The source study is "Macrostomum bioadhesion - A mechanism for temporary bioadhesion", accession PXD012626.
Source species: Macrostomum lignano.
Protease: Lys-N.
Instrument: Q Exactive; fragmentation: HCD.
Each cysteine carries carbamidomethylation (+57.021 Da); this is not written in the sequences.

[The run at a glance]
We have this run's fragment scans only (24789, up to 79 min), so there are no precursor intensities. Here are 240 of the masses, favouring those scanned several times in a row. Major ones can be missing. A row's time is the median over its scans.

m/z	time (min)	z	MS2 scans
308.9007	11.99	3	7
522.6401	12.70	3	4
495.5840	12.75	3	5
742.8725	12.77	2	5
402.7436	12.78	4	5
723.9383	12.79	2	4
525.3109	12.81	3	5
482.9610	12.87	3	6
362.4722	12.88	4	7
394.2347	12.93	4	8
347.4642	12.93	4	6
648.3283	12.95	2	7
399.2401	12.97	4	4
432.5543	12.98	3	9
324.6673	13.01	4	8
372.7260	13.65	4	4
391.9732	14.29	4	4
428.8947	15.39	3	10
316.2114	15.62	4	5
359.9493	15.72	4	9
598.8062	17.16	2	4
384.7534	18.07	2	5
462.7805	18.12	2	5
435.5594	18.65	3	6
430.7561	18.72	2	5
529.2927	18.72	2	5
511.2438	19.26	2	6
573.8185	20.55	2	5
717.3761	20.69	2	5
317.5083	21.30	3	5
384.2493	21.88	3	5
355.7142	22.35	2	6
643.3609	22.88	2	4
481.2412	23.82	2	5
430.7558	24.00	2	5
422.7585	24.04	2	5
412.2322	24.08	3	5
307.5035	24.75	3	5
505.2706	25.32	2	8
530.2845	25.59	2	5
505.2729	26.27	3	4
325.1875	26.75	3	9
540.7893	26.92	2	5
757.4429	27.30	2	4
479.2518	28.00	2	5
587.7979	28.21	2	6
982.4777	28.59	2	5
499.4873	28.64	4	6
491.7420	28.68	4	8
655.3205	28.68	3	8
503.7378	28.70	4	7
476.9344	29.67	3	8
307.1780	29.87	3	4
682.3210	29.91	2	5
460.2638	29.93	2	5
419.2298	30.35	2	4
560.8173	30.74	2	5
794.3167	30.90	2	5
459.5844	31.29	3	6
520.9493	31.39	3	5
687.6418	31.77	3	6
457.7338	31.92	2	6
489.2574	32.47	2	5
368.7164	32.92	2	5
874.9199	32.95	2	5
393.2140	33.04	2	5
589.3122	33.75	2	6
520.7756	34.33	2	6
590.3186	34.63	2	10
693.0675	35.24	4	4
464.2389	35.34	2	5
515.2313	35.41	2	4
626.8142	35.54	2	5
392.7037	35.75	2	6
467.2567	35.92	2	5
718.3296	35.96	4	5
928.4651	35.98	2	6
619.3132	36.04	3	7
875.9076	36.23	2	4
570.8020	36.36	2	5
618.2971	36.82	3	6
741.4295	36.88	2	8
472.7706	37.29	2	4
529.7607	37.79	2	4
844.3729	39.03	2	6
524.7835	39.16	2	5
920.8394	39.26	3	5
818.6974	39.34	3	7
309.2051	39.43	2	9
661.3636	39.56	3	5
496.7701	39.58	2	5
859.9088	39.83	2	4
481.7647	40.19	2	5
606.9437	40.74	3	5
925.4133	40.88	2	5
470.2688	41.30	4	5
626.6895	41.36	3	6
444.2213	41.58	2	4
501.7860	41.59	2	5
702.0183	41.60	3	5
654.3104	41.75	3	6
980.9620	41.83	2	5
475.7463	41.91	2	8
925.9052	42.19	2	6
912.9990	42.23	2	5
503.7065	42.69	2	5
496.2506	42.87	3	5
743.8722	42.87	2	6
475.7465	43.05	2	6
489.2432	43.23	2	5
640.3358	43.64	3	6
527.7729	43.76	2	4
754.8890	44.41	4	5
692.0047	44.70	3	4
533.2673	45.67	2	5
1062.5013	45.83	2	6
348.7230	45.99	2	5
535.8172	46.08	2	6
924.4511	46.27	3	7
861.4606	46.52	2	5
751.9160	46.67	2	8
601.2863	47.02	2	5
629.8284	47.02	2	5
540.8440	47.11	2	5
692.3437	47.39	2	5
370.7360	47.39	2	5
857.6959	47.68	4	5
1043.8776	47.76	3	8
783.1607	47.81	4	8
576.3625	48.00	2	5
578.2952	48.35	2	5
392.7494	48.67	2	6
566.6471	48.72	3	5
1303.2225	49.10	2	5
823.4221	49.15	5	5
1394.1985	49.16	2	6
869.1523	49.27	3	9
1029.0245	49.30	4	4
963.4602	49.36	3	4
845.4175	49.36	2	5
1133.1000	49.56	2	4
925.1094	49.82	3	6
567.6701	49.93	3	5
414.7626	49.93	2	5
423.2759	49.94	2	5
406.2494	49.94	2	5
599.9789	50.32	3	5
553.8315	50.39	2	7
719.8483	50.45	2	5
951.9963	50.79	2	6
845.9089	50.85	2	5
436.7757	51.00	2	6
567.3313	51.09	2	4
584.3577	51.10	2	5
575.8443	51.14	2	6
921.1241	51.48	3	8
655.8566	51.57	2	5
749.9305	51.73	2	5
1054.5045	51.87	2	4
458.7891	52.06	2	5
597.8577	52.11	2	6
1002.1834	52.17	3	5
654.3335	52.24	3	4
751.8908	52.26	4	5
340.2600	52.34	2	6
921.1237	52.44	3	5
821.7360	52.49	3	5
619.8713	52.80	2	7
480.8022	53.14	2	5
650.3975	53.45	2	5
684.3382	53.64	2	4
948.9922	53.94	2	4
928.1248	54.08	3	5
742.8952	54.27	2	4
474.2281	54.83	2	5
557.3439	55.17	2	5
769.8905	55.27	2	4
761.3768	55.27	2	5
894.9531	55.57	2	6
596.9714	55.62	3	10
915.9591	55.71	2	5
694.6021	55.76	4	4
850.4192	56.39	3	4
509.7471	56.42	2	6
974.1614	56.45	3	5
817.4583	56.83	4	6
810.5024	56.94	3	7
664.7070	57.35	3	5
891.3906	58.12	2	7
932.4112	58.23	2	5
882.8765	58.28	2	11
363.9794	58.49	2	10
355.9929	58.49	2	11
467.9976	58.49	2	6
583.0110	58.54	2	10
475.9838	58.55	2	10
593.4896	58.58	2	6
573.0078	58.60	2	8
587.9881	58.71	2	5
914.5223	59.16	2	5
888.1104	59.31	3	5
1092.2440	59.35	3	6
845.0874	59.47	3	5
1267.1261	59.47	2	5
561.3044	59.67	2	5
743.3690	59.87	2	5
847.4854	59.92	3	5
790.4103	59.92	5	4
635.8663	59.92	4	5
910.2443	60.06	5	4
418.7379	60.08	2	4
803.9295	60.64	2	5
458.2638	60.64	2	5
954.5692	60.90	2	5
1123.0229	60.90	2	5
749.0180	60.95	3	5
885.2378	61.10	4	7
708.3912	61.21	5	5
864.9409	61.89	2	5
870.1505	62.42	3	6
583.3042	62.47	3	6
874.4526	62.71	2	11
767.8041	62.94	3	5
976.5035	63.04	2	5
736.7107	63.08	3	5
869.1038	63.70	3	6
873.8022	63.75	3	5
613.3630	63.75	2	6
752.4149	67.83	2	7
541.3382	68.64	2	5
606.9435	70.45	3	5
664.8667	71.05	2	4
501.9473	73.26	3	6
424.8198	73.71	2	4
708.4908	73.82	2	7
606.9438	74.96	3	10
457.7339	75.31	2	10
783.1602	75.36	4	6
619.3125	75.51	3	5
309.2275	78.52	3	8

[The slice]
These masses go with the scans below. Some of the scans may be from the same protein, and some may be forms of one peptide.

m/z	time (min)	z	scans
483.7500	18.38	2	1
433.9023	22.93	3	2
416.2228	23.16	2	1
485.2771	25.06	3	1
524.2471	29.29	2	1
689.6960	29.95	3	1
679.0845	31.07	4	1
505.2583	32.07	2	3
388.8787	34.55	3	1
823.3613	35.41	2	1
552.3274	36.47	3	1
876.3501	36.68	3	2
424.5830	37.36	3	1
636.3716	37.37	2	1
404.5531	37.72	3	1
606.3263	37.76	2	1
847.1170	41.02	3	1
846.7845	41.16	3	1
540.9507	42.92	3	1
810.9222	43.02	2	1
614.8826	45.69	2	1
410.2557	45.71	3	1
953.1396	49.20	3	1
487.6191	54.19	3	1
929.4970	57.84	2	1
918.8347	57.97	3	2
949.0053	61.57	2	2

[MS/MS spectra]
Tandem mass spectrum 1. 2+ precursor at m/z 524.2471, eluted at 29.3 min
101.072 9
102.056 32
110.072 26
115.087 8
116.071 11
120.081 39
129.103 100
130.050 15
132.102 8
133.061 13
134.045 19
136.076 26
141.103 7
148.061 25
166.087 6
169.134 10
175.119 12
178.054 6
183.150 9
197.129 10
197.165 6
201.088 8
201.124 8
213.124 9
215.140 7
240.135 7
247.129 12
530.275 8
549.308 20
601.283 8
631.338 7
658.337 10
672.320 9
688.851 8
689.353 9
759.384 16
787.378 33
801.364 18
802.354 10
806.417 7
Interpretation: KEDLDAELD, strong, 90%
Protein: RRM domain-containing protein (BOX15_Mlig001018g11, A0A267GLZ9)
Fragment ions: 134.045 [y1] | 247.129 [y2] | 601.283 [b5] | 672.320 [b6] | 801.364 [b7] | 240.135 [b2-H2O] | 102.056 [imm. E]

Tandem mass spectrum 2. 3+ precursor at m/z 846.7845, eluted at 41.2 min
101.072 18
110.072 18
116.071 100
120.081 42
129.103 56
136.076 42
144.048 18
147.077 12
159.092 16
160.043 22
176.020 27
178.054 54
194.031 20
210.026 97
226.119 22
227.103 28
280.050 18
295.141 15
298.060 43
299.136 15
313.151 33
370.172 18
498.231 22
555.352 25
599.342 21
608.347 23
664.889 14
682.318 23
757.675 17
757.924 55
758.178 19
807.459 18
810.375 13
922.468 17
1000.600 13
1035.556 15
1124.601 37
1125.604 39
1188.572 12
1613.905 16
Interpretation: KVVRGFDVVNTIGEVPTNPSNAQP, strong, 90%
Protein: Peptidyl-prolyl cis-trans isomerase (BOX15_Mlig012324g1, A0A267GXI0)
Fragment ions: 116.071 [y1] | 1000.600 [b9] | 608.347 [b11^2+] | 664.889 [b12^2+] | 757.924 [b14^2+] | 1613.905 [b15] | 807.459 [b15^2+] | 226.119 [y2-H2O] | 227.103 [y2-NH3] | 498.231 [y5-H2O] | 810.375 [y8-H2O] | 599.342 [b11-H2O^2+] | 295.141 [internal PTN-H2O] | 299.136 [internal NPS] | 313.151 [internal PTN] | 370.172 [internal PSNA] | 101.072 [imm. Q] | 120.081 [imm. F]

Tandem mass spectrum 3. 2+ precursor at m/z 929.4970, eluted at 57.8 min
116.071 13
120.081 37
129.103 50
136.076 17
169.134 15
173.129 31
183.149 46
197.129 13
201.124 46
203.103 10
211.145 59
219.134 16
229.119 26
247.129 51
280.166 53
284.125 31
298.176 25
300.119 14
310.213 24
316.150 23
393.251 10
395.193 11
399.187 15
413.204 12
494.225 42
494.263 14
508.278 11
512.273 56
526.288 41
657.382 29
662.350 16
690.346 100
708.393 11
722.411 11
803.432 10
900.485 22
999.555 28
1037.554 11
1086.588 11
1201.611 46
Interpretation: KYSDPVPLVSDPLSLDI, strong, 90%
Protein: Ig-like domain-containing protein (BOX15_Mlig010327g1, A0A267DQY1)
Fragment ions: 247.129 [y2] | 657.382 [y6] | 494.225 [b4] | 690.346 [b6] | 900.485 [b8] | 999.555 [b9] | 1086.588 [b10] | 1201.611 [b11] | 229.119 [y2-H2O] | 662.350 [a6] | 280.166 [internal PLS-H2O] | 298.176 [internal PLS] | 300.119 [internal SDP] | 310.213 [internal VPL] | 316.150 [internal SLD] | 399.187 [internal SDPV] | 413.204 [internal SDPL] | 512.273 [internal PLVSD] | 526.288 [internal PLSLD] | 136.076 [imm. Y]

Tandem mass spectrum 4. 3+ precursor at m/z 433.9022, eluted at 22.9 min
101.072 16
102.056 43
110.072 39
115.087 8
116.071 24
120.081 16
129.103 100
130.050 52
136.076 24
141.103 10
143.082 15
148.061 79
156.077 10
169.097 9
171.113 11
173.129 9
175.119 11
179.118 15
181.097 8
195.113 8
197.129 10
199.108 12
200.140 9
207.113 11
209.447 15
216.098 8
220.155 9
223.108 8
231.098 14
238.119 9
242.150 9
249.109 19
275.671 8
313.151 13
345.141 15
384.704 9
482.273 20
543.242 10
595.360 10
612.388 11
Interpretation: not identified

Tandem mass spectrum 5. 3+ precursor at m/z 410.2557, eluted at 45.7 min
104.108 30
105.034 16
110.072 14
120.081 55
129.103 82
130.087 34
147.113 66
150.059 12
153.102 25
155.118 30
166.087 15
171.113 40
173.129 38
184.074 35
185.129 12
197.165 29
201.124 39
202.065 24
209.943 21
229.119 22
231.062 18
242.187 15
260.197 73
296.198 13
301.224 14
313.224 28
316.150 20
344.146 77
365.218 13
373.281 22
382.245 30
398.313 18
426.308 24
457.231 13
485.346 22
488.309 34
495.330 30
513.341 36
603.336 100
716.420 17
Interpretation: KIALSLDDIIK, very strong, 99%
Protein: RRM domain-containing protein (BOX15_Mlig001018g11, A0A267GLZ9)
Fragment ions: 147.113 [y1] | 260.197 [y2] | 373.281 [y3] | 488.309 [y4] | 603.336 [y5] | 716.420 [y6] | 242.187 [b2] | 313.224 [b3] | 426.308 [b4] | 513.341 [b5] | 129.103 [y1-H2O] | 130.087 [y1-NH3] | 296.198 [b3-NH3] | 495.330 [b5-H2O] | 398.313 [a4] | 485.346 [a5] | 316.150 [internal SLD] | 344.146 [internal LDD] | 457.231 [internal LDDI]

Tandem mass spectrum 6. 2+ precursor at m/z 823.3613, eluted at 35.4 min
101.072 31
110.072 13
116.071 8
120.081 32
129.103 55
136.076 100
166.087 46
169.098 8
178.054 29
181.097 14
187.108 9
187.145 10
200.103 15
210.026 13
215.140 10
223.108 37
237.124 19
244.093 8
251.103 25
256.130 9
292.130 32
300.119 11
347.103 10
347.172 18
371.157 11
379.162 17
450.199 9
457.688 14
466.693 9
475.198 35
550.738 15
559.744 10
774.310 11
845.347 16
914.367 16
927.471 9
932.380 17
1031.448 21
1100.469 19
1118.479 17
Interpretation: KCADPSDASVSYQAF, very strong, 99%
Protein: a variant or close relative of Ig-like domain-containing protein (BOX15_Mlig010327g1, A0A267DQY1)
Fragment ions: 166.087 [y1] | 237.124 [y2] | 475.198 [b4] | 774.310 [b7] | 845.347 [b8] | 932.380 [b9] | 466.693 [b9^2+] | 1031.448 [b10] | 1118.479 [b11] | 559.744 [b11^2+] | 347.172 [y3-H2O] | 914.367 [b9-H2O] | 457.688 [b9-H2O^2+] | 1100.469 [b11-H2O] | 550.738 [b11-H2O^2+] | 169.098 [internal SV-H2O] | 187.108 [internal SV] | 200.103 [internal QA] | 223.108 [internal SY-CO] | 251.103 [internal SY] | 292.130 [internal YQ] | 300.119 [internal DPS] | 347.103 [internal CAD] | 371.157 [internal ADPS] | 379.162 [internal SYQ] | 450.199 [internal SYQA] | 101.072 [imm. Q] | 120.081 [imm. F] | 136.076 [imm. Y]

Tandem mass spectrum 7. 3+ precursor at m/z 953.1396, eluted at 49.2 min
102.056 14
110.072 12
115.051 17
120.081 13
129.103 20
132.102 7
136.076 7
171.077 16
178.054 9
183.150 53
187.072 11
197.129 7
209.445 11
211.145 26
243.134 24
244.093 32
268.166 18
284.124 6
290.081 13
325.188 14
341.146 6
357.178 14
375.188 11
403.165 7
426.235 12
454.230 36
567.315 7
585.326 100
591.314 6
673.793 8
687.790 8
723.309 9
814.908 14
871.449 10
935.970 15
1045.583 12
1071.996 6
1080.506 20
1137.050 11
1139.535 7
Interpretation: KAIYDLARNPGADNELECEIPIGGEL, strong, 90%
Protein: Ig-like domain-containing protein (BOX15_Mlig010327g1, A0A267DQY1)
Fragment ions: 132.102 [y1] | 375.188 [y4] | 585.326 [y6] | 591.314 [b5] | 1045.583 [b9] | 814.908 [b15^2+] | 871.449 [b16^2+] | 935.970 [b17^2+] | 1080.506 [b19^2+] | 1137.050 [b20^2+] | 243.134 [y2-H2O] | 357.178 [y4-H2O] | 567.315 [y6-H2O] | 1071.996 [b19-NH3^2+] | 115.051 [internal GG] | 183.150 [internal IP-CO] | 187.072 [internal AD] | 211.145 [internal IP] | 244.093 [internal NE] | 268.166 [internal PIG] | 290.081 [internal EC] | 325.188 [internal PIGG] | 341.146 [internal PGAD] | 403.165 [internal LEC] | 454.230 [internal PIGGE] | 102.056 [imm. E] | 136.076 [imm. Y]

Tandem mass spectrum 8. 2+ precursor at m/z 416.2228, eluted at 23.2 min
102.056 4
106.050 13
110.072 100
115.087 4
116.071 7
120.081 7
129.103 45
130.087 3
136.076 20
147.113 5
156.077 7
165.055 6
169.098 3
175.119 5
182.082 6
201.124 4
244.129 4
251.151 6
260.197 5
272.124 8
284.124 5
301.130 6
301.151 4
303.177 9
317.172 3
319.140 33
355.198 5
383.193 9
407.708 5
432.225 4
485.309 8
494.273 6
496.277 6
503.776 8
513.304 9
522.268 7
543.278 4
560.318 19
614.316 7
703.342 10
Interpretation: KGDVLHY, very strong, 99%
Protein: Peptidyl-prolyl cis-trans isomerase (BOX15_Mlig012324g1, A0A267GXI0)
Fragment ions: 182.082 [y1] | 319.140 [y2] | 432.225 [y3] | 703.342 [y6] | 301.151 [b3] | 513.304 [b5] | 301.130 [y2-H2O] | 169.098 [b2-NH3] | 284.124 [b3-NH3] | 383.193 [b4-NH3] | 496.277 [b5-NH3] | 317.172 [b6-NH3^2+] | 485.309 [a5] | 407.708 [prec-NH3^2+] | 251.151 [internal LH] | 272.124 [internal GDV] | 110.072 [imm. H] | 136.076 [imm. Y]

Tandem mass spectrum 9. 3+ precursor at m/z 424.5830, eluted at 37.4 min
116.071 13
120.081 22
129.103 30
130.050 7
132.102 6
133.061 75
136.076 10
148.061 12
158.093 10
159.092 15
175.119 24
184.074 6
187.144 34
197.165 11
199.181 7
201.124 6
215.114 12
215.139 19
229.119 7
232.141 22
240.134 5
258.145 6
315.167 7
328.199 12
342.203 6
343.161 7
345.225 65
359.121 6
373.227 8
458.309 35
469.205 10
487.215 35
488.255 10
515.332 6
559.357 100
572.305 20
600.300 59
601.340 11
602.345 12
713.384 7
Interpretation: KEGGDIITIIGR, very strong, 99%
Protein: K Homology domain-containing protein (BOX15_Mlig028018g2, A0A267FWT4)
Fragment ions: 175.119 [y1] | 232.141 [y2] | 345.225 [y3] | 458.309 [y4] | 559.357 [y5] | 258.145 [b2] | 315.167 [b3] | 487.215 [b5] | 600.300 [b6] | 713.384 [b7] | 158.093 [y1-NH3] | 215.114 [y2-NH3] | 328.199 [y3-NH3] | 240.134 [b2-H2O] | 469.205 [b5-H2O] | 572.305 [a6] | 187.144 [internal IT-CO] | 201.124 [internal DI-CO] | 215.139 [internal IT] | 229.119 [internal DI] | 342.203 [internal DII] | 343.161 [internal GGDI] | 359.121 [internal EGGD]

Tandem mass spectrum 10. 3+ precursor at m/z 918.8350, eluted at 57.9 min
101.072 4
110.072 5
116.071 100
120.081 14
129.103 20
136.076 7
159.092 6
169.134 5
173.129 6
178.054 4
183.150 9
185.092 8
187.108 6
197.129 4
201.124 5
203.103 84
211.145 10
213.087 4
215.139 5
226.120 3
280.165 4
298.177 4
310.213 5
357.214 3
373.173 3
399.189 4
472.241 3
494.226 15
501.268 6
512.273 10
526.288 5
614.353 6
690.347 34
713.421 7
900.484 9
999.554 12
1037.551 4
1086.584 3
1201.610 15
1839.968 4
Relative to scan 3, the neutral mass is about 896.50 Da heavier. The peaks in common include that scan's b4, b6, b8, b9, b10 and b11.
Interpretation: KYSDPVPLVSDPLSLDIKIDGSLVSP, strong, 90%
Protein: Ig-like domain-containing protein (BOX15_Mlig010327g1, A0A267DQY1)
Fragment ions: 116.071 [y1] | 203.103 [y2] | 494.226 [b4] | 690.347 [b6] | 900.484 [b8] | 999.554 [b9] | 1086.584 [b10] | 1201.610 [b11] | 1839.968 [b17] | 185.092 [y2-H2O] | 169.134 [internal PV-CO] | 173.129 [internal LS-CO] | 183.150 [internal PL-CO] | 187.108 [internal VS] | 197.129 [internal PV] | 201.124 [internal LS] | 211.145 [internal PL] | 213.087 [internal DP] | 280.165 [internal PLS-H2O] | 298.177 [internal PLS] | 310.213 [internal VPL] | 357.214 [internal DIK] | 373.173 [internal IDGS] | 399.189 [internal SDPV] | 512.273 [internal PLVSD] | 526.288 [internal PLSLD] | 136.076 [imm. Y]

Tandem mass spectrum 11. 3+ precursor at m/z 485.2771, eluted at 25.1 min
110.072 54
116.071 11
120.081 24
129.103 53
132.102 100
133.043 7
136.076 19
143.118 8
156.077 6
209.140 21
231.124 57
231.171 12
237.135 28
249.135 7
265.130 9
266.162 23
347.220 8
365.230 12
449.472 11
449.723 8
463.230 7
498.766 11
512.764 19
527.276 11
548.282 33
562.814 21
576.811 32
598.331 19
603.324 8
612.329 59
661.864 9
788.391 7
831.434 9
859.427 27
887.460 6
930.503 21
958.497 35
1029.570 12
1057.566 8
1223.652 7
Interpretation: KHVSSSVRDGVAVL, very strong, 99%
Protein: Trifunctional enzyme subunit alpha, mitochondrial (A0A1I8JDX9)
Fragment ions: 132.102 [y1] | 231.171 [y2] | 266.162 [b2] | 365.230 [b3] | 498.766 [b9^2+] | 527.276 [b10^2+] | 576.811 [b11^2+] | 1223.652 [b12] | 612.329 [b12^2+] | 661.864 [b13^2+] | 249.135 [b2-NH3] | 347.220 [b3-H2O] | 603.324 [b12-H2O^2+] | 209.140 [internal HV-CO] | 237.135 [internal HV] | 110.072 [imm. H]

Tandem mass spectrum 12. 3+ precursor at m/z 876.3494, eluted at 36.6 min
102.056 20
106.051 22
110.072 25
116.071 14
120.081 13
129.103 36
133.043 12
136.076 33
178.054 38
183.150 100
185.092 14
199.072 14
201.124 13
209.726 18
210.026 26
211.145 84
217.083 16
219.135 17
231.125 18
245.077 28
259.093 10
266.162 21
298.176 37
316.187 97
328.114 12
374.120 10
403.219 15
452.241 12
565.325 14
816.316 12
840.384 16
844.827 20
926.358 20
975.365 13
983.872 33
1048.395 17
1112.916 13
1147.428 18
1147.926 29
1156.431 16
Interpretation: KHWLCDGTDDCENGYDEESPLS, very strong, 99%
Protein: Ig-like domain-containing protein (BOX15_Mlig010327g1, A0A267DQY1)
Fragment ions: 106.051 [y1] | 219.135 [y2] | 316.187 [y3] | 403.219 [y4] | 266.162 [b2] | 452.241 [b3] | 565.325 [b4] | 840.384 [b6] | 816.316 [b13^2+] | 844.827 [b14^2+] | 926.358 [b15^2+] | 983.872 [b16^2+] | 1048.395 [b17^2+] | 1112.916 [b18^2+] | 1156.431 [b19^2+] | 201.124 [y2-H2O] | 298.176 [y3-H2O] | 975.365 [b16-NH3^2+] | 1147.428 [b19-H2O^2+] | 1147.926 [b19-NH3^2+] | 183.150 [internal PL-CO] | 185.092 [internal SP] | 199.072 [internal TD-H2O] | 211.145 [internal PL] | 217.083 [internal TD] | 245.077 [internal DE] | 259.093 [internal EE] | 374.120 [internal DEE] | 102.056 [imm. E] | 110.072 [imm. H] | 133.043 [imm. C(cam)] | 136.076 [imm. Y]

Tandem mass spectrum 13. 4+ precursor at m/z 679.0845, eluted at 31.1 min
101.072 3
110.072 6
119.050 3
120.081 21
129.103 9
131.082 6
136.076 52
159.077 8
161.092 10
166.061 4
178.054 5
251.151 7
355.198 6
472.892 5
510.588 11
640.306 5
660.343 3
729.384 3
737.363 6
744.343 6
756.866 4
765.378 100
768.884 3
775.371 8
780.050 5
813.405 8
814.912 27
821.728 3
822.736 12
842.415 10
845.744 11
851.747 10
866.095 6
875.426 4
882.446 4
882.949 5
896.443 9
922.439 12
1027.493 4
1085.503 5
Interpretation: IHYDRSGRSLGTADVYFDRQQSAA, strong, 90%
Protein: RRM domain-containing protein (BOX15_Mlig001018g11, A0A267GLZ9)
Fragment ions: 161.092 [y2] | 660.343 [y6] | 775.371 [y7] | 922.439 [y8] | 1085.503 [y9] | 821.728 [y22^3+] | 251.151 [b2] | 765.378 [b14^2+] | 510.588 [b14^3+] | 814.912 [b15^2+] | 896.443 [b16^2+] | 1027.493 [b18^2+] | 737.363 [b19^3+] | 780.050 [b20^3+] | 822.736 [b21^3+] | 851.747 [b22^3+] | 875.426 [b23^3+] | 756.866 [b14-NH3^2+] | 131.082 [internal GT-CO] | 159.077 [internal GT] | 101.072 [imm. Q] | 110.072 [imm. H] | 120.081 [imm. F] | 136.076 [imm. Y]

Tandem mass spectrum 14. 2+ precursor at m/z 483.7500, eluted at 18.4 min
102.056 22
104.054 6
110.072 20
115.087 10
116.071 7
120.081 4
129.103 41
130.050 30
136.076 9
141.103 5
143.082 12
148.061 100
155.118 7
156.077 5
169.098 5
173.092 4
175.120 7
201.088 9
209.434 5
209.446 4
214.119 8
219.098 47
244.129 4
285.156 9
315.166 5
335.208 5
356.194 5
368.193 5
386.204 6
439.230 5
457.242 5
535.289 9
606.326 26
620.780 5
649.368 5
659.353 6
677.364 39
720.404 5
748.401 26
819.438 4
Interpretation: KYTAAAAAAE, very strong, 99%
Protein: RRM domain-containing protein (BOX15_Mlig001018g11, A0A267GLZ9)
Fragment ions: 148.061 [y1] | 219.098 [y2] | 535.289 [b5] | 606.326 [b6] | 677.364 [b7] | 748.401 [b8] | 819.438 [b9] | 130.050 [y1-H2O] | 201.088 [y2-H2O] | 659.353 [b7-H2O] | 649.368 [a7] | 720.404 [a8] | 115.087 [internal AA-CO] | 143.082 [internal AA] | 173.092 [internal TA] | 214.119 [internal AAA] | 244.129 [internal TAA] | 285.156 [internal AAAA] | 315.166 [internal TAAA] | 102.056 [imm. E] | 136.076 [imm. Y]

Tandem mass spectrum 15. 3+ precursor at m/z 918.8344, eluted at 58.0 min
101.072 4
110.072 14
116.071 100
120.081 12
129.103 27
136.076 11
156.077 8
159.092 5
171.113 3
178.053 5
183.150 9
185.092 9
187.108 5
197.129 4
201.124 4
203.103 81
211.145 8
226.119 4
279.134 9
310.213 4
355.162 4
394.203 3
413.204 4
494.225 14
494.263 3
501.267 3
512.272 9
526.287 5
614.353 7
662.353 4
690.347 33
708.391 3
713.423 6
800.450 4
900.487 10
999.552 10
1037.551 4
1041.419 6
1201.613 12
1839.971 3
The same precursor as scan 10 and at about the same time. Recurring here: scan 10's b4, b6, b8, b9, b11, b17, y1 and y2.
Interpretation: KYSDPVPLVSDPLSLDIKIDGSLVSP, strong, 90%
Protein: Ig-like domain-containing protein (BOX15_Mlig010327g1, A0A267DQY1)
Fragment ions: 116.071 [y1] | 203.103 [y2] | 494.225 [b4] | 690.347 [b6] | 394.203 [b7^2+] | 900.487 [b8] | 999.552 [b9] | 1201.613 [b11] | 1839.971 [b17] | 185.092 [y2-H2O] | 662.353 [a6] | 183.150 [internal PL-CO] | 187.108 [internal VS] | 197.129 [internal PV] | 201.124 [internal LS] | 211.145 [internal PL] | 310.213 [internal VPL] | 413.204 [internal SDPL] | 512.272 [internal PLVSD] | 526.287 [internal PLSLD] | 136.076 [imm. Y]

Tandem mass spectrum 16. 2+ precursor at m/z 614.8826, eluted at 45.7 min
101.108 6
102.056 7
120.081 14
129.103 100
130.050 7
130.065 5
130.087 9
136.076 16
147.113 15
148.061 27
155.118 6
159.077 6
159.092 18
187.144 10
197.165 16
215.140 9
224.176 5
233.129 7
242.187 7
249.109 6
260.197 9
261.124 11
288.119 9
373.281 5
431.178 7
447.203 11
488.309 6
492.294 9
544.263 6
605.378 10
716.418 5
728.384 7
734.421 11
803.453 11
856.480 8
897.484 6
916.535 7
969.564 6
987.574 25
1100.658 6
The same neutral mass as scan 5, in a different charge state and at about the same time. The peaks in common include scan 5's b2, y1, y2, y3, y4 and y6.
Interpretation: KIALSLDDIIK, very strong, 99%
Protein: RRM domain-containing protein (BOX15_Mlig001018g11, A0A267GLZ9)
Fragment ions: 147.113 [y1] | 260.197 [y2] | 373.281 [y3] | 488.309 [y4] | 716.418 [y6] | 803.453 [y7] | 916.535 [y8] | 987.574 [y9] | 1100.658 [y10] | 242.187 [b2] | 856.480 [b8] | 969.564 [b9] | 129.103 [y1-H2O] | 130.087 [y1-NH3] | 224.176 [b2-H2O] | 101.108 [a1] | 431.178 [internal SLDD]

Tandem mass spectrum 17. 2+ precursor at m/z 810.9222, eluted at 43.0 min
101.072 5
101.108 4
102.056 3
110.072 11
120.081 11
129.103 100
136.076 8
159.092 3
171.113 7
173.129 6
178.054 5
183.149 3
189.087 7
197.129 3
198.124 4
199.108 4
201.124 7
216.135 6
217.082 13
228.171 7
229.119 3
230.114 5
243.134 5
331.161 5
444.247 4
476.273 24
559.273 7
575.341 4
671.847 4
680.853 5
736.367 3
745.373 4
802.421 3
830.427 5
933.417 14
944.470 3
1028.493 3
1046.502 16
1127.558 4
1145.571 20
Interpretation: KSDLDSTADLVKSEL, very strong, 99%
Protein: Peptidyl-prolyl cis-trans isomerase (BOX15_Mlig012324g1, A0A267GXI0)
Fragment ions: 476.273 [y4] | 575.341 [y5] | 216.135 [b2] | 331.161 [b3] | 444.247 [b4] | 559.273 [b5] | 933.417 [b9] | 1046.502 [b10] | 1145.571 [b11] | 680.853 [b13^2+] | 745.373 [b14^2+] | 243.134 [y2-H2O] | 198.124 [b2-H2O] | 199.108 [b2-NH3] | 1028.493 [b10-H2O] | 1127.558 [b11-H2O] | 671.847 [b13-H2O^2+] | 736.367 [b14-H2O^2+] | 101.108 [a1] | 189.087 [internal ST] | 201.124 [internal DL-CO] | 217.082 [internal SE] | 228.171 [internal VK] | 229.119 [internal DL] | 102.056 [imm. E]

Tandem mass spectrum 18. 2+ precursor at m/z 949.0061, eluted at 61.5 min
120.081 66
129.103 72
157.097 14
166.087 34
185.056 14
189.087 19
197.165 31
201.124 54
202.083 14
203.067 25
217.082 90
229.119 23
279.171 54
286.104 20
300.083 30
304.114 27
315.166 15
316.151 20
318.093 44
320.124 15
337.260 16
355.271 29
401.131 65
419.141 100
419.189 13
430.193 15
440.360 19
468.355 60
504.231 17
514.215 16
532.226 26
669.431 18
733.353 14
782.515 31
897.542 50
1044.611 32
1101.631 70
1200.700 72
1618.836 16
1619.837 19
Interpretation: KLLISNLDFGVTDSDLF, very strong, 99%
Protein: RRM domain-containing protein (BOX15_Mlig001018g11, A0A267GLZ9)
Fragment ions: 166.087 [y1] | 279.171 [y2] | 355.271 [b3] | 468.355 [b4] | 669.431 [b6] | 782.515 [b7] | 897.542 [b8] | 1044.611 [b9] | 1101.631 [b10] | 1200.700 [b11] | 1618.836 [b15] | 337.260 [b3-H2O] | 440.360 [a4] | 286.104 [internal TDS-H2O] | 300.083 [internal DSD-H2O] | 304.114 [internal TDS] | 315.166 [internal ISN] | 316.151 [internal VTD] | 318.093 [internal DSD] | 320.124 [internal DFG] | 419.141 [internal TDSD] | 430.193 [internal SNLD] | 120.081 [imm. F] | 1619.837 [b15 isotope]

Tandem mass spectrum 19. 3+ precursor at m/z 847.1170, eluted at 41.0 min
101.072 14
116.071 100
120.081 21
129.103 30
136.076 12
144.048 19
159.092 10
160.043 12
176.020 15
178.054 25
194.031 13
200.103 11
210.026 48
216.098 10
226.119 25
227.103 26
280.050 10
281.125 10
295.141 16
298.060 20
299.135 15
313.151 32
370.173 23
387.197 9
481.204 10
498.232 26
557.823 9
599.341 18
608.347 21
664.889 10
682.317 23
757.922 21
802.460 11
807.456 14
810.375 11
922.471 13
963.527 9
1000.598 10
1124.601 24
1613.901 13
Interpretation: KVVRGFDVVNTIGEVPTNPSNAQP isolated at M+1, strong, 90%
Protein: Peptidyl-prolyl cis-trans isomerase (BOX15_Mlig012324g1, A0A267GXI0)
Fragment ions: 116.071 [y1] | 802.460 [b7] | 1000.598 [b9] | 557.823 [b10^2+] | 608.347 [b11^2+] | 664.889 [b12^2+] | 757.922 [b14^2+] | 1613.901 [b15] | 807.456 [b15^2+] | 963.527 [b18^2+] | 226.119 [y2-H2O] | 227.103 [y2-NH3] | 498.232 [y5-H2O] | 810.375 [y8-H2O] | 599.341 [b11-H2O^2+] | 200.103 [internal AQ] | 216.098 [internal NT] | 281.125 [internal NPS-H2O] | 295.141 [internal PTN-H2O] | 299.135 [internal NPS] | 313.151 [internal PTN] | 370.173 [internal PSNA] | 101.072 [imm. Q] | 120.081 [imm. F]

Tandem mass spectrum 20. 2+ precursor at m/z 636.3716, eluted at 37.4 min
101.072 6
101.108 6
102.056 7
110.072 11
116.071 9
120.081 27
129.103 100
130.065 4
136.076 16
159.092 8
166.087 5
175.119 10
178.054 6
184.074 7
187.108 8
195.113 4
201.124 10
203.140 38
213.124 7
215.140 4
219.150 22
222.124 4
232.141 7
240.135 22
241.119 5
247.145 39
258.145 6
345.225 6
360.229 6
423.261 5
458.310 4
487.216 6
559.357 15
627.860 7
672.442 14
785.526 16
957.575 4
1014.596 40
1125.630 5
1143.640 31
The same neutral mass as scan 9, at another charge and at about the same time. Recurring here: that scan's b2, b5, y1, y2, y3, y4 and y5.
Interpretation: KEGGDIITIIGR, very strong, 99%
Protein: K Homology domain-containing protein (BOX15_Mlig028018g2, A0A267FWT4)
Fragment ions: 175.119 [y1] | 232.141 [y2] | 345.225 [y3] | 458.310 [y4] | 559.357 [y5] | 672.442 [y6] | 785.526 [y7] | 957.575 [y9] | 1014.596 [y10] | 1143.640 [y11] | 258.145 [b2] | 487.216 [b5] | 1125.630 [y11-H2O] | 240.135 [b2-H2O] | 241.119 [b2-NH3] | 101.108 [a1] | 627.860 [prec-NH3^2+] | 102.056 [imm. E]

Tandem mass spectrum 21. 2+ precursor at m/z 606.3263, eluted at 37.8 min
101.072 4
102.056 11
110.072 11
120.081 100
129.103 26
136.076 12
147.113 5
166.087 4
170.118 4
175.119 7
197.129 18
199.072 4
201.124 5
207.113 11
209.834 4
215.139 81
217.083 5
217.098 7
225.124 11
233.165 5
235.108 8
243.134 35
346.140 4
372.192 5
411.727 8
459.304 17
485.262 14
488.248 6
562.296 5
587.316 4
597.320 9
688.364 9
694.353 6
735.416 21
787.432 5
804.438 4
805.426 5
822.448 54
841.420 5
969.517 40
Interpretation: ELFSEFGRVK, very strong, 99%
Protein: RRM domain-containing protein (BOX15_Mlig001018g11, A0A267GLZ9)
Fragment ions: 147.113 [y1] | 459.304 [y4] | 735.416 [y6] | 822.448 [y7] | 411.727 [y7^2+] | 969.517 [y8] | 485.262 [y8^2+] | 243.134 [b2] | 129.103 [y1-H2O] | 804.438 [y7-H2O] | 805.426 [y7-NH3] | 225.124 [b2-H2O] | 372.192 [b3-H2O] | 102.056 [a1] | 215.139 [a2] | 597.320 [prec-H2O^2+] | 199.072 [internal SE-H2O] | 207.113 [internal FS-CO] | 217.083 [internal SE] | 217.098 [internal FS-H2O] | 235.108 [internal FS] | 120.081 [imm. F]

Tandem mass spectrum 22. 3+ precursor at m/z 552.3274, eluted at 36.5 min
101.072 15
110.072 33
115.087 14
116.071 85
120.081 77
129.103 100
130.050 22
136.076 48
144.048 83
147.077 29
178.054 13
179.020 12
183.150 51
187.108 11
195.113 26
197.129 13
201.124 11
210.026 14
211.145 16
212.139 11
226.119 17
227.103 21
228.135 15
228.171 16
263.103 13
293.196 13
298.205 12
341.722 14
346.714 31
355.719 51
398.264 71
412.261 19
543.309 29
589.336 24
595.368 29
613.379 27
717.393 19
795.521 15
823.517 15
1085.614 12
Interpretation: KRQLSPIFDVKVQP, strong, 90%
Protein: Ig-like domain-containing protein (BOX15_Mlig010327g1, A0A267DQY1)
Fragment ions: 116.071 [y1] | 613.379 [b5] | 355.719 [b6^2+] | 823.517 [b7] | 412.261 [b7^2+] | 1085.614 [b9] | 543.309 [b9^2+] | 226.119 [y2-H2O] | 227.103 [y2-NH3] | 595.368 [b5-H2O] | 346.714 [b6-H2O^2+] | 795.521 [a7] | 101.072 [imm. Q] | 120.081 [imm. F]

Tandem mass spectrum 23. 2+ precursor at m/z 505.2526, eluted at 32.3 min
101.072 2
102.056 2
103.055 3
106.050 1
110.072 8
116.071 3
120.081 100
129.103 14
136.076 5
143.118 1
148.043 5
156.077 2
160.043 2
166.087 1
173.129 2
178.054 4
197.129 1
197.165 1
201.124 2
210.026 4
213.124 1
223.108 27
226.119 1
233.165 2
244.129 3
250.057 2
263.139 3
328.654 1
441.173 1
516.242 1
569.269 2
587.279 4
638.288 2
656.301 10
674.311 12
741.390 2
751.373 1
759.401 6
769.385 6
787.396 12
Interpretation: KDGTGGASIFG, very strong, 99%
Protein: Peptidyl-prolyl cis-trans isomerase (BOX15_Mlig012324g1, A0A267GXI0)
Fragment ions: 223.108 [y2] | 244.129 [b2] | 516.242 [b6] | 587.279 [b7] | 674.311 [b8] | 787.396 [b9] | 226.119 [b2-H2O] | 569.269 [b7-H2O] | 656.301 [b8-H2O] | 328.654 [b8-H2O^2+] | 769.385 [b9-H2O] | 759.401 [a9] | 173.129 [internal SI-CO] | 201.124 [internal SI] | 120.081 [imm. F]

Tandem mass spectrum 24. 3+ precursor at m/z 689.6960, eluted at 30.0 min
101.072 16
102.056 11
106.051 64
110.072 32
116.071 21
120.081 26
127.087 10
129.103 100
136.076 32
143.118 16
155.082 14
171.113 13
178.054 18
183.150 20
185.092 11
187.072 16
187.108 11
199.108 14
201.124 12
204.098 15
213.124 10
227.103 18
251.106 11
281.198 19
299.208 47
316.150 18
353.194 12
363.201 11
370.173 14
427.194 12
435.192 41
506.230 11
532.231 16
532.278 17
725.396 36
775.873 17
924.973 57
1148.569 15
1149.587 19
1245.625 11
Interpretation: KAVPGSQGPPPNVRAYGDGLS, strong, 90%
Protein: Calponin-homology (CH) domain-containing protein (A0A1I8ITU4)
Fragment ions: 106.051 [y1] | 1148.569 [y11] | 1245.625 [y12] | 299.208 [b3] | 725.396 [b8] | 363.201 [b8^2+] | 924.973 [b19^2+] | 201.124 [y2-H2O] | 281.198 [b3-H2O] | 370.173 [internal PGSQ] | 427.194 [internal PGSQG] | 101.072 [imm. Q] | 136.076 [imm. Y]

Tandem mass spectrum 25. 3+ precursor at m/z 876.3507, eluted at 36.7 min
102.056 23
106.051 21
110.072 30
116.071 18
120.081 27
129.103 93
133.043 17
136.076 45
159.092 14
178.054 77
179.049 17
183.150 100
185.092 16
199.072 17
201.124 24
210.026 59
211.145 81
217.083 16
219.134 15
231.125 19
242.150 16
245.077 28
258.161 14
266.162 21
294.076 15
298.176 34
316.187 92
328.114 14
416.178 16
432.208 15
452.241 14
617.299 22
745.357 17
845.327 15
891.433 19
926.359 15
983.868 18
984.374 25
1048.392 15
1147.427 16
Same precursor as scan 12 and at about the same time. The peaks in common include scan 12's b2, b3, b15^2+, b16^2+, b17^2+, y1, y2 and y3.
Interpretation: KHWLCDGTDDCENGYDEESPLS, strong, 90%
Protein: Ig-like domain-containing protein (BOX15_Mlig010327g1, A0A267DQY1)
Fragment ions: 106.051 [y1] | 219.134 [y2] | 316.187 [y3] | 266.162 [b2] | 452.241 [b3] | 926.359 [b15^2+] | 983.868 [b16^2+] | 1048.392 [b17^2+] | 201.124 [y2-H2O] | 298.176 [y3-H2O] | 1147.427 [b19-H2O^2+] | 102.056 [imm. E] | 110.072 [imm. H] | 133.043 [imm. C(cam)] | 136.076 [imm. Y] | 159.092 [imm. W] | 984.374 [b16^2+ isotope]

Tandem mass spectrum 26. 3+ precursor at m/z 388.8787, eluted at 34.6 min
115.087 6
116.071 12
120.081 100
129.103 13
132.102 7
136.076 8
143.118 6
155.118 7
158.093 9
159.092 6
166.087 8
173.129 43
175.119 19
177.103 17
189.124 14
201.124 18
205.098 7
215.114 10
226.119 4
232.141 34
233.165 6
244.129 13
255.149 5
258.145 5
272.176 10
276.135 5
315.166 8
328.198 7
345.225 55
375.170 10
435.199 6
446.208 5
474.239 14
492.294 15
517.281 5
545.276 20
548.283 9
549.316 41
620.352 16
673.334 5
Interpretation: KDMVAAGFLGR, very strong, 99%
Protein: Trifunctional enzyme subunit alpha, mitochondrial (A0A1I8JDX9)
Fragment ions: 175.119 [y1] | 232.141 [y2] | 345.225 [y3] | 492.294 [y4] | 549.316 [y5] | 620.352 [y6] | 244.129 [b2] | 375.170 [b3] | 474.239 [b4] | 545.276 [b5] | 673.334 [b7] | 158.093 [y1-NH3] | 215.114 [y2-NH3] | 328.198 [y3-NH3] | 226.119 [b2-H2O] | 517.281 [a5] | 177.103 [internal GF-CO] | 205.098 [internal GF] | 276.135 [internal AGF] | 120.081 [imm. F]

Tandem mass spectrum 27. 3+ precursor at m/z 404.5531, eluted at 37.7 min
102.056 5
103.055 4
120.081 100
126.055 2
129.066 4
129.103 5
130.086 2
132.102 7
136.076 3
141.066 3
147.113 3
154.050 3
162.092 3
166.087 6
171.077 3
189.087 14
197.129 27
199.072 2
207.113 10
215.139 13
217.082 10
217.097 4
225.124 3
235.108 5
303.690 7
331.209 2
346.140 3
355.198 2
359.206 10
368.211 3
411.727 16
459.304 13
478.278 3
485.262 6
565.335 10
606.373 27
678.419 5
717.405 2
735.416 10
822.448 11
Same neutral mass as scan 21, in a different charge state and at about the same time. Recurring here: scan 21's y1, y4, y6, y7, y7^2+ and y8^2+.
Interpretation: ELFSEFGRVK, very strong, 99%
Protein: RRM domain-containing protein (BOX15_Mlig001018g11, A0A267GLZ9)
Fragment ions: 147.113 [y1] | 459.304 [y4] | 606.373 [y5] | 303.690 [y5^2+] | 735.416 [y6] | 368.211 [y6^2+] | 822.448 [y7] | 411.727 [y7^2+] | 485.262 [y8^2+] | 129.103 [y1-H2O] | 130.086 [y1-NH3] | 717.405 [y6-H2O] | 359.206 [y6-H2O^2+] | 225.124 [b2-H2O] | 102.056 [a1] | 215.139 [a2] | 189.087 [internal SE-CO] | 199.072 [internal SE-H2O] | 207.113 [internal FS-CO] | 217.082 [internal SE] | 217.097 [internal FS-H2O] | 235.108 [internal FS] | 120.081 [imm. F]

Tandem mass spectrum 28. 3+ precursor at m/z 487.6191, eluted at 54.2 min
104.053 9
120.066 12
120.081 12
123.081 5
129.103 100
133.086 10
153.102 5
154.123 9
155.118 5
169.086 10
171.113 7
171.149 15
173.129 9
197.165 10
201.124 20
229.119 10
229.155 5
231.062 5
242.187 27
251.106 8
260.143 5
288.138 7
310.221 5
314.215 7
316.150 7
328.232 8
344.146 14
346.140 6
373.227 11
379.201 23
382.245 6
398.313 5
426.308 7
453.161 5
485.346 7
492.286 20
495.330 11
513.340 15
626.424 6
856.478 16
Relative to scan 16, the neutral mass is about 232.08 Da heavier. Recurring here: that scan's b2 and b8. Moved by the same mass: scan 16's y1 to 379.201 (y3 here), y2 to 492.286 (y4 here).
Interpretation: KIALSLDDIIKMT, very strong, 99%
Protein: RRM domain-containing protein (BOX15_Mlig001018g11, A0A267GLZ9)
Fragment ions: 120.066 [y1] | 251.106 [y2] | 379.201 [y3] | 492.286 [y4] | 242.187 [b2] | 426.308 [b4] | 513.340 [b5] | 626.424 [b6] | 856.478 [b8] | 495.330 [b5-H2O] | 398.313 [a4] | 485.346 [a5] | 316.150 [internal SLD] | 344.146 [internal LDD] | 373.227 [internal IKM] | 104.053 [imm. M]

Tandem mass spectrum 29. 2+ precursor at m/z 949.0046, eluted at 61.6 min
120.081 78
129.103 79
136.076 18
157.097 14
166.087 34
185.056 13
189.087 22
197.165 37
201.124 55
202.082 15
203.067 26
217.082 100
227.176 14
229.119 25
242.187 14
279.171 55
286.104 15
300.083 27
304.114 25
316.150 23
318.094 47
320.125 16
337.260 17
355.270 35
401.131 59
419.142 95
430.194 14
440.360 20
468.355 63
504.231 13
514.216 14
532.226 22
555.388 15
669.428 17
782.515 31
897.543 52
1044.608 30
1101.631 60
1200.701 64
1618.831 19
The same precursor as scan 18 and at about the same time. The peaks in common include that scan's b7, b8, b9, b10, b11, b15, y1 and y2.
Interpretation: KLLISNLDFGVTDSDLF, very strong, 99%
Protein: RRM domain-containing protein (BOX15_Mlig001018g11, A0A267GLZ9)
Fragment ions: 166.087 [y1] | 279.171 [y2] | 242.187 [b2] | 355.270 [b3] | 468.355 [b4] | 555.388 [b5] | 669.428 [b6] | 782.515 [b7] | 897.543 [b8] | 1044.608 [b9] | 1101.631 [b10] | 1200.701 [b11] | 1618.831 [b15] | 337.260 [b3-H2O] | 440.360 [a4] | 129.103 [internal GV-CO] | 157.097 [internal GV] | 185.056 [internal DS-H2O] | 189.087 [internal TD-CO] | 201.124 [internal IS] | 202.082 [internal SN] | 203.067 [internal DS] | 217.082 [internal TD] | 227.176 [internal LL] | 229.119 [internal LD] | 286.104 [internal TDS-H2O] | 300.083 [internal DSD-H2O] | 304.114 [internal TDS] | 316.150 [internal VTD] | 318.094 [internal DSD] | 320.125 [internal DFG] | 419.142 [internal TDSD] | 430.194 [internal SNLD] | 120.081 [imm. F]

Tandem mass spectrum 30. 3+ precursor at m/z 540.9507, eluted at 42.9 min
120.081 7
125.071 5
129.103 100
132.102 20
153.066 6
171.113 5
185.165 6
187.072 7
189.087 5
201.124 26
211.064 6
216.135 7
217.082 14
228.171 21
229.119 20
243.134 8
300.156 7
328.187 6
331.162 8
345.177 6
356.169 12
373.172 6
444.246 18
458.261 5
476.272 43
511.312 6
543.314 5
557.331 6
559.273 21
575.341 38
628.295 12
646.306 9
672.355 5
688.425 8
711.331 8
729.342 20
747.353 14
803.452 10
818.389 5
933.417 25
Same neutral mass as scan 17, in a different charge state and at about the same time. Shared peaks include scan 17's b2, b3, b4, b5, b9, y4 and y5.
Interpretation: KSDLDSTADLVKSEL, very strong, 99%
Protein: Peptidyl-prolyl cis-trans isomerase (BOX15_Mlig012324g1, A0A267GXI0)
Fragment ions: 132.102 [y1] | 476.272 [y4] | 575.341 [y5] | 688.425 [y6] | 803.452 [y7] | 216.135 [b2] | 331.162 [b3] | 444.246 [b4] | 559.273 [b5] | 646.306 [b6] | 747.353 [b7] | 818.389 [b8] | 933.417 [b9] | 243.134 [y2-H2O] | 458.261 [y4-H2O] | 557.331 [y5-H2O] | 628.295 [b6-H2O] | 729.342 [b7-H2O] | 187.072 [internal AD] | 189.087 [internal ST] | 201.124 [internal DL-CO] | 217.082 [internal SE] | 228.171 [internal VK] | 229.119 [internal DL] | 300.156 [internal ADL] | 328.187 [internal DLV] | 345.177 [internal KSE]

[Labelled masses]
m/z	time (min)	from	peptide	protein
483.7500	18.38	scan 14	KYTAAAAAAE	RRM domain-containing protein (A0A267GLZ9)
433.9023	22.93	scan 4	unlabelled	-
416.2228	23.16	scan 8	KGDVLHY	Peptidyl-prolyl cis-trans isomerase (A0A267GXI0)
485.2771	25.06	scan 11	KHVSSSVRDGVAVL	Trifunctional enzyme subunit alpha, mitochondrial (A0A1I8JDX9)
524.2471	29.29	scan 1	KEDLDAELD	RRM domain-containing protein (A0A267GLZ9)
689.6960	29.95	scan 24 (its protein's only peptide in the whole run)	KAVPGSQGPPPNVRAYGDGLS	Calponin-homology (CH) domain-containing protein (A0A1I8ITU4) (rests on one peptide)
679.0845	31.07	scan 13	IHYDRSGRSLGTADVYFDRQQSAA	RRM domain-containing protein (A0A267GLZ9)
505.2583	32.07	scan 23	KDGTGGASIFG	Peptidyl-prolyl cis-trans isomerase (A0A267GXI0)
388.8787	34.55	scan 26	KDMVAAGFLGR	Trifunctional enzyme subunit alpha, mitochondrial (A0A1I8JDX9)
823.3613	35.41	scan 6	KCADPSDASVSYQAF	a variant or close relative of Ig-like domain-containing protein (A0A267DQY1)
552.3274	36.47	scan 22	KRQLSPIFDVKVQP	Ig-like domain-containing protein (A0A267DQY1)
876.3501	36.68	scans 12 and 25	KHWLCDGTDDCENGYDEESPLS	Ig-like domain-containing protein (A0A267DQY1)
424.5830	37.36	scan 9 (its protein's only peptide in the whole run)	KEGGDIITIIGR	K Homology domain-containing protein (A0A267FWT4) (rests on one peptide)
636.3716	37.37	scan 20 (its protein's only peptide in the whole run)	KEGGDIITIIGR	K Homology domain-containing protein (A0A267FWT4) (rests on one peptide)
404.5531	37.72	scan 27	ELFSEFGRVK	RRM domain-containing protein (A0A267GLZ9)
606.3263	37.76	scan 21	ELFSEFGRVK	RRM domain-containing protein (A0A267GLZ9)
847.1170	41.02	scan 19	KVVRGFDVVNTIGEVPTNPSNAQP isolated at M+1	Peptidyl-prolyl cis-trans isomerase (A0A267GXI0)
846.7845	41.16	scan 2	KVVRGFDVVNTIGEVPTNPSNAQP	Peptidyl-prolyl cis-trans isomerase (A0A267GXI0)
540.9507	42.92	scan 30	KSDLDSTADLVKSEL	Peptidyl-prolyl cis-trans isomerase (A0A267GXI0)
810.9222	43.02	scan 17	KSDLDSTADLVKSEL	Peptidyl-prolyl cis-trans isomerase (A0A267GXI0)
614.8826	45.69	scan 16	KIALSLDDIIK	RRM domain-containing protein (A0A267GLZ9)
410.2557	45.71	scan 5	KIALSLDDIIK	RRM domain-containing protein (A0A267GLZ9)
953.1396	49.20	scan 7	KAIYDLARNPGADNELECEIPIGGEL	Ig-like domain-containing protein (A0A267DQY1)
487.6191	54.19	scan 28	KIALSLDDIIKMT	RRM domain-containing protein (A0A267GLZ9)
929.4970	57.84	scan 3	KYSDPVPLVSDPLSLDI	Ig-like domain-containing protein (A0A267DQY1)
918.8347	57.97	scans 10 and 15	KYSDPVPLVSDPLSLDIKIDGSLVSP	Ig-like domain-containing protein (A0A267DQY1)
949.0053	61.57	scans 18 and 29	KLLISNLDFGVTDSDLF	RRM domain-containing protein (A0A267GLZ9)

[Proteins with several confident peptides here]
- Scans 1, 5, 13, 14, 16, 18, 21, 27, 28 and 29: 7 peptides of RRM domain-containing protein (BOX15_Mlig001018g11, A0A267GLZ9). These scans cover residues 4-16, 76-102, 106-129 and 219-237 of its 237 residues.
- Scans 2, 8, 17, 19, 23 and 30: 4 peptides of Peptidyl-prolyl cis-trans isomerase (BOX15_Mlig012324g1, A0A267GXI0). These scans cover residues 90-96, 118-128, 179-202 and 224-238 of its 238 residues.
- Scans 3, 6, 7, 10, 12, 15, 22 and 25: 6 peptides of Ig-like domain-containing protein (BOX15_Mlig010327g1, A0A267DQY1) or of its close relatives.
- Scans 11 and 26: 2 peptides of Trifunctional enzyme subunit alpha, mitochondrial (A0A1I8JDX9). These scans cover residues 43-56 and 629-639 of its 774 residues.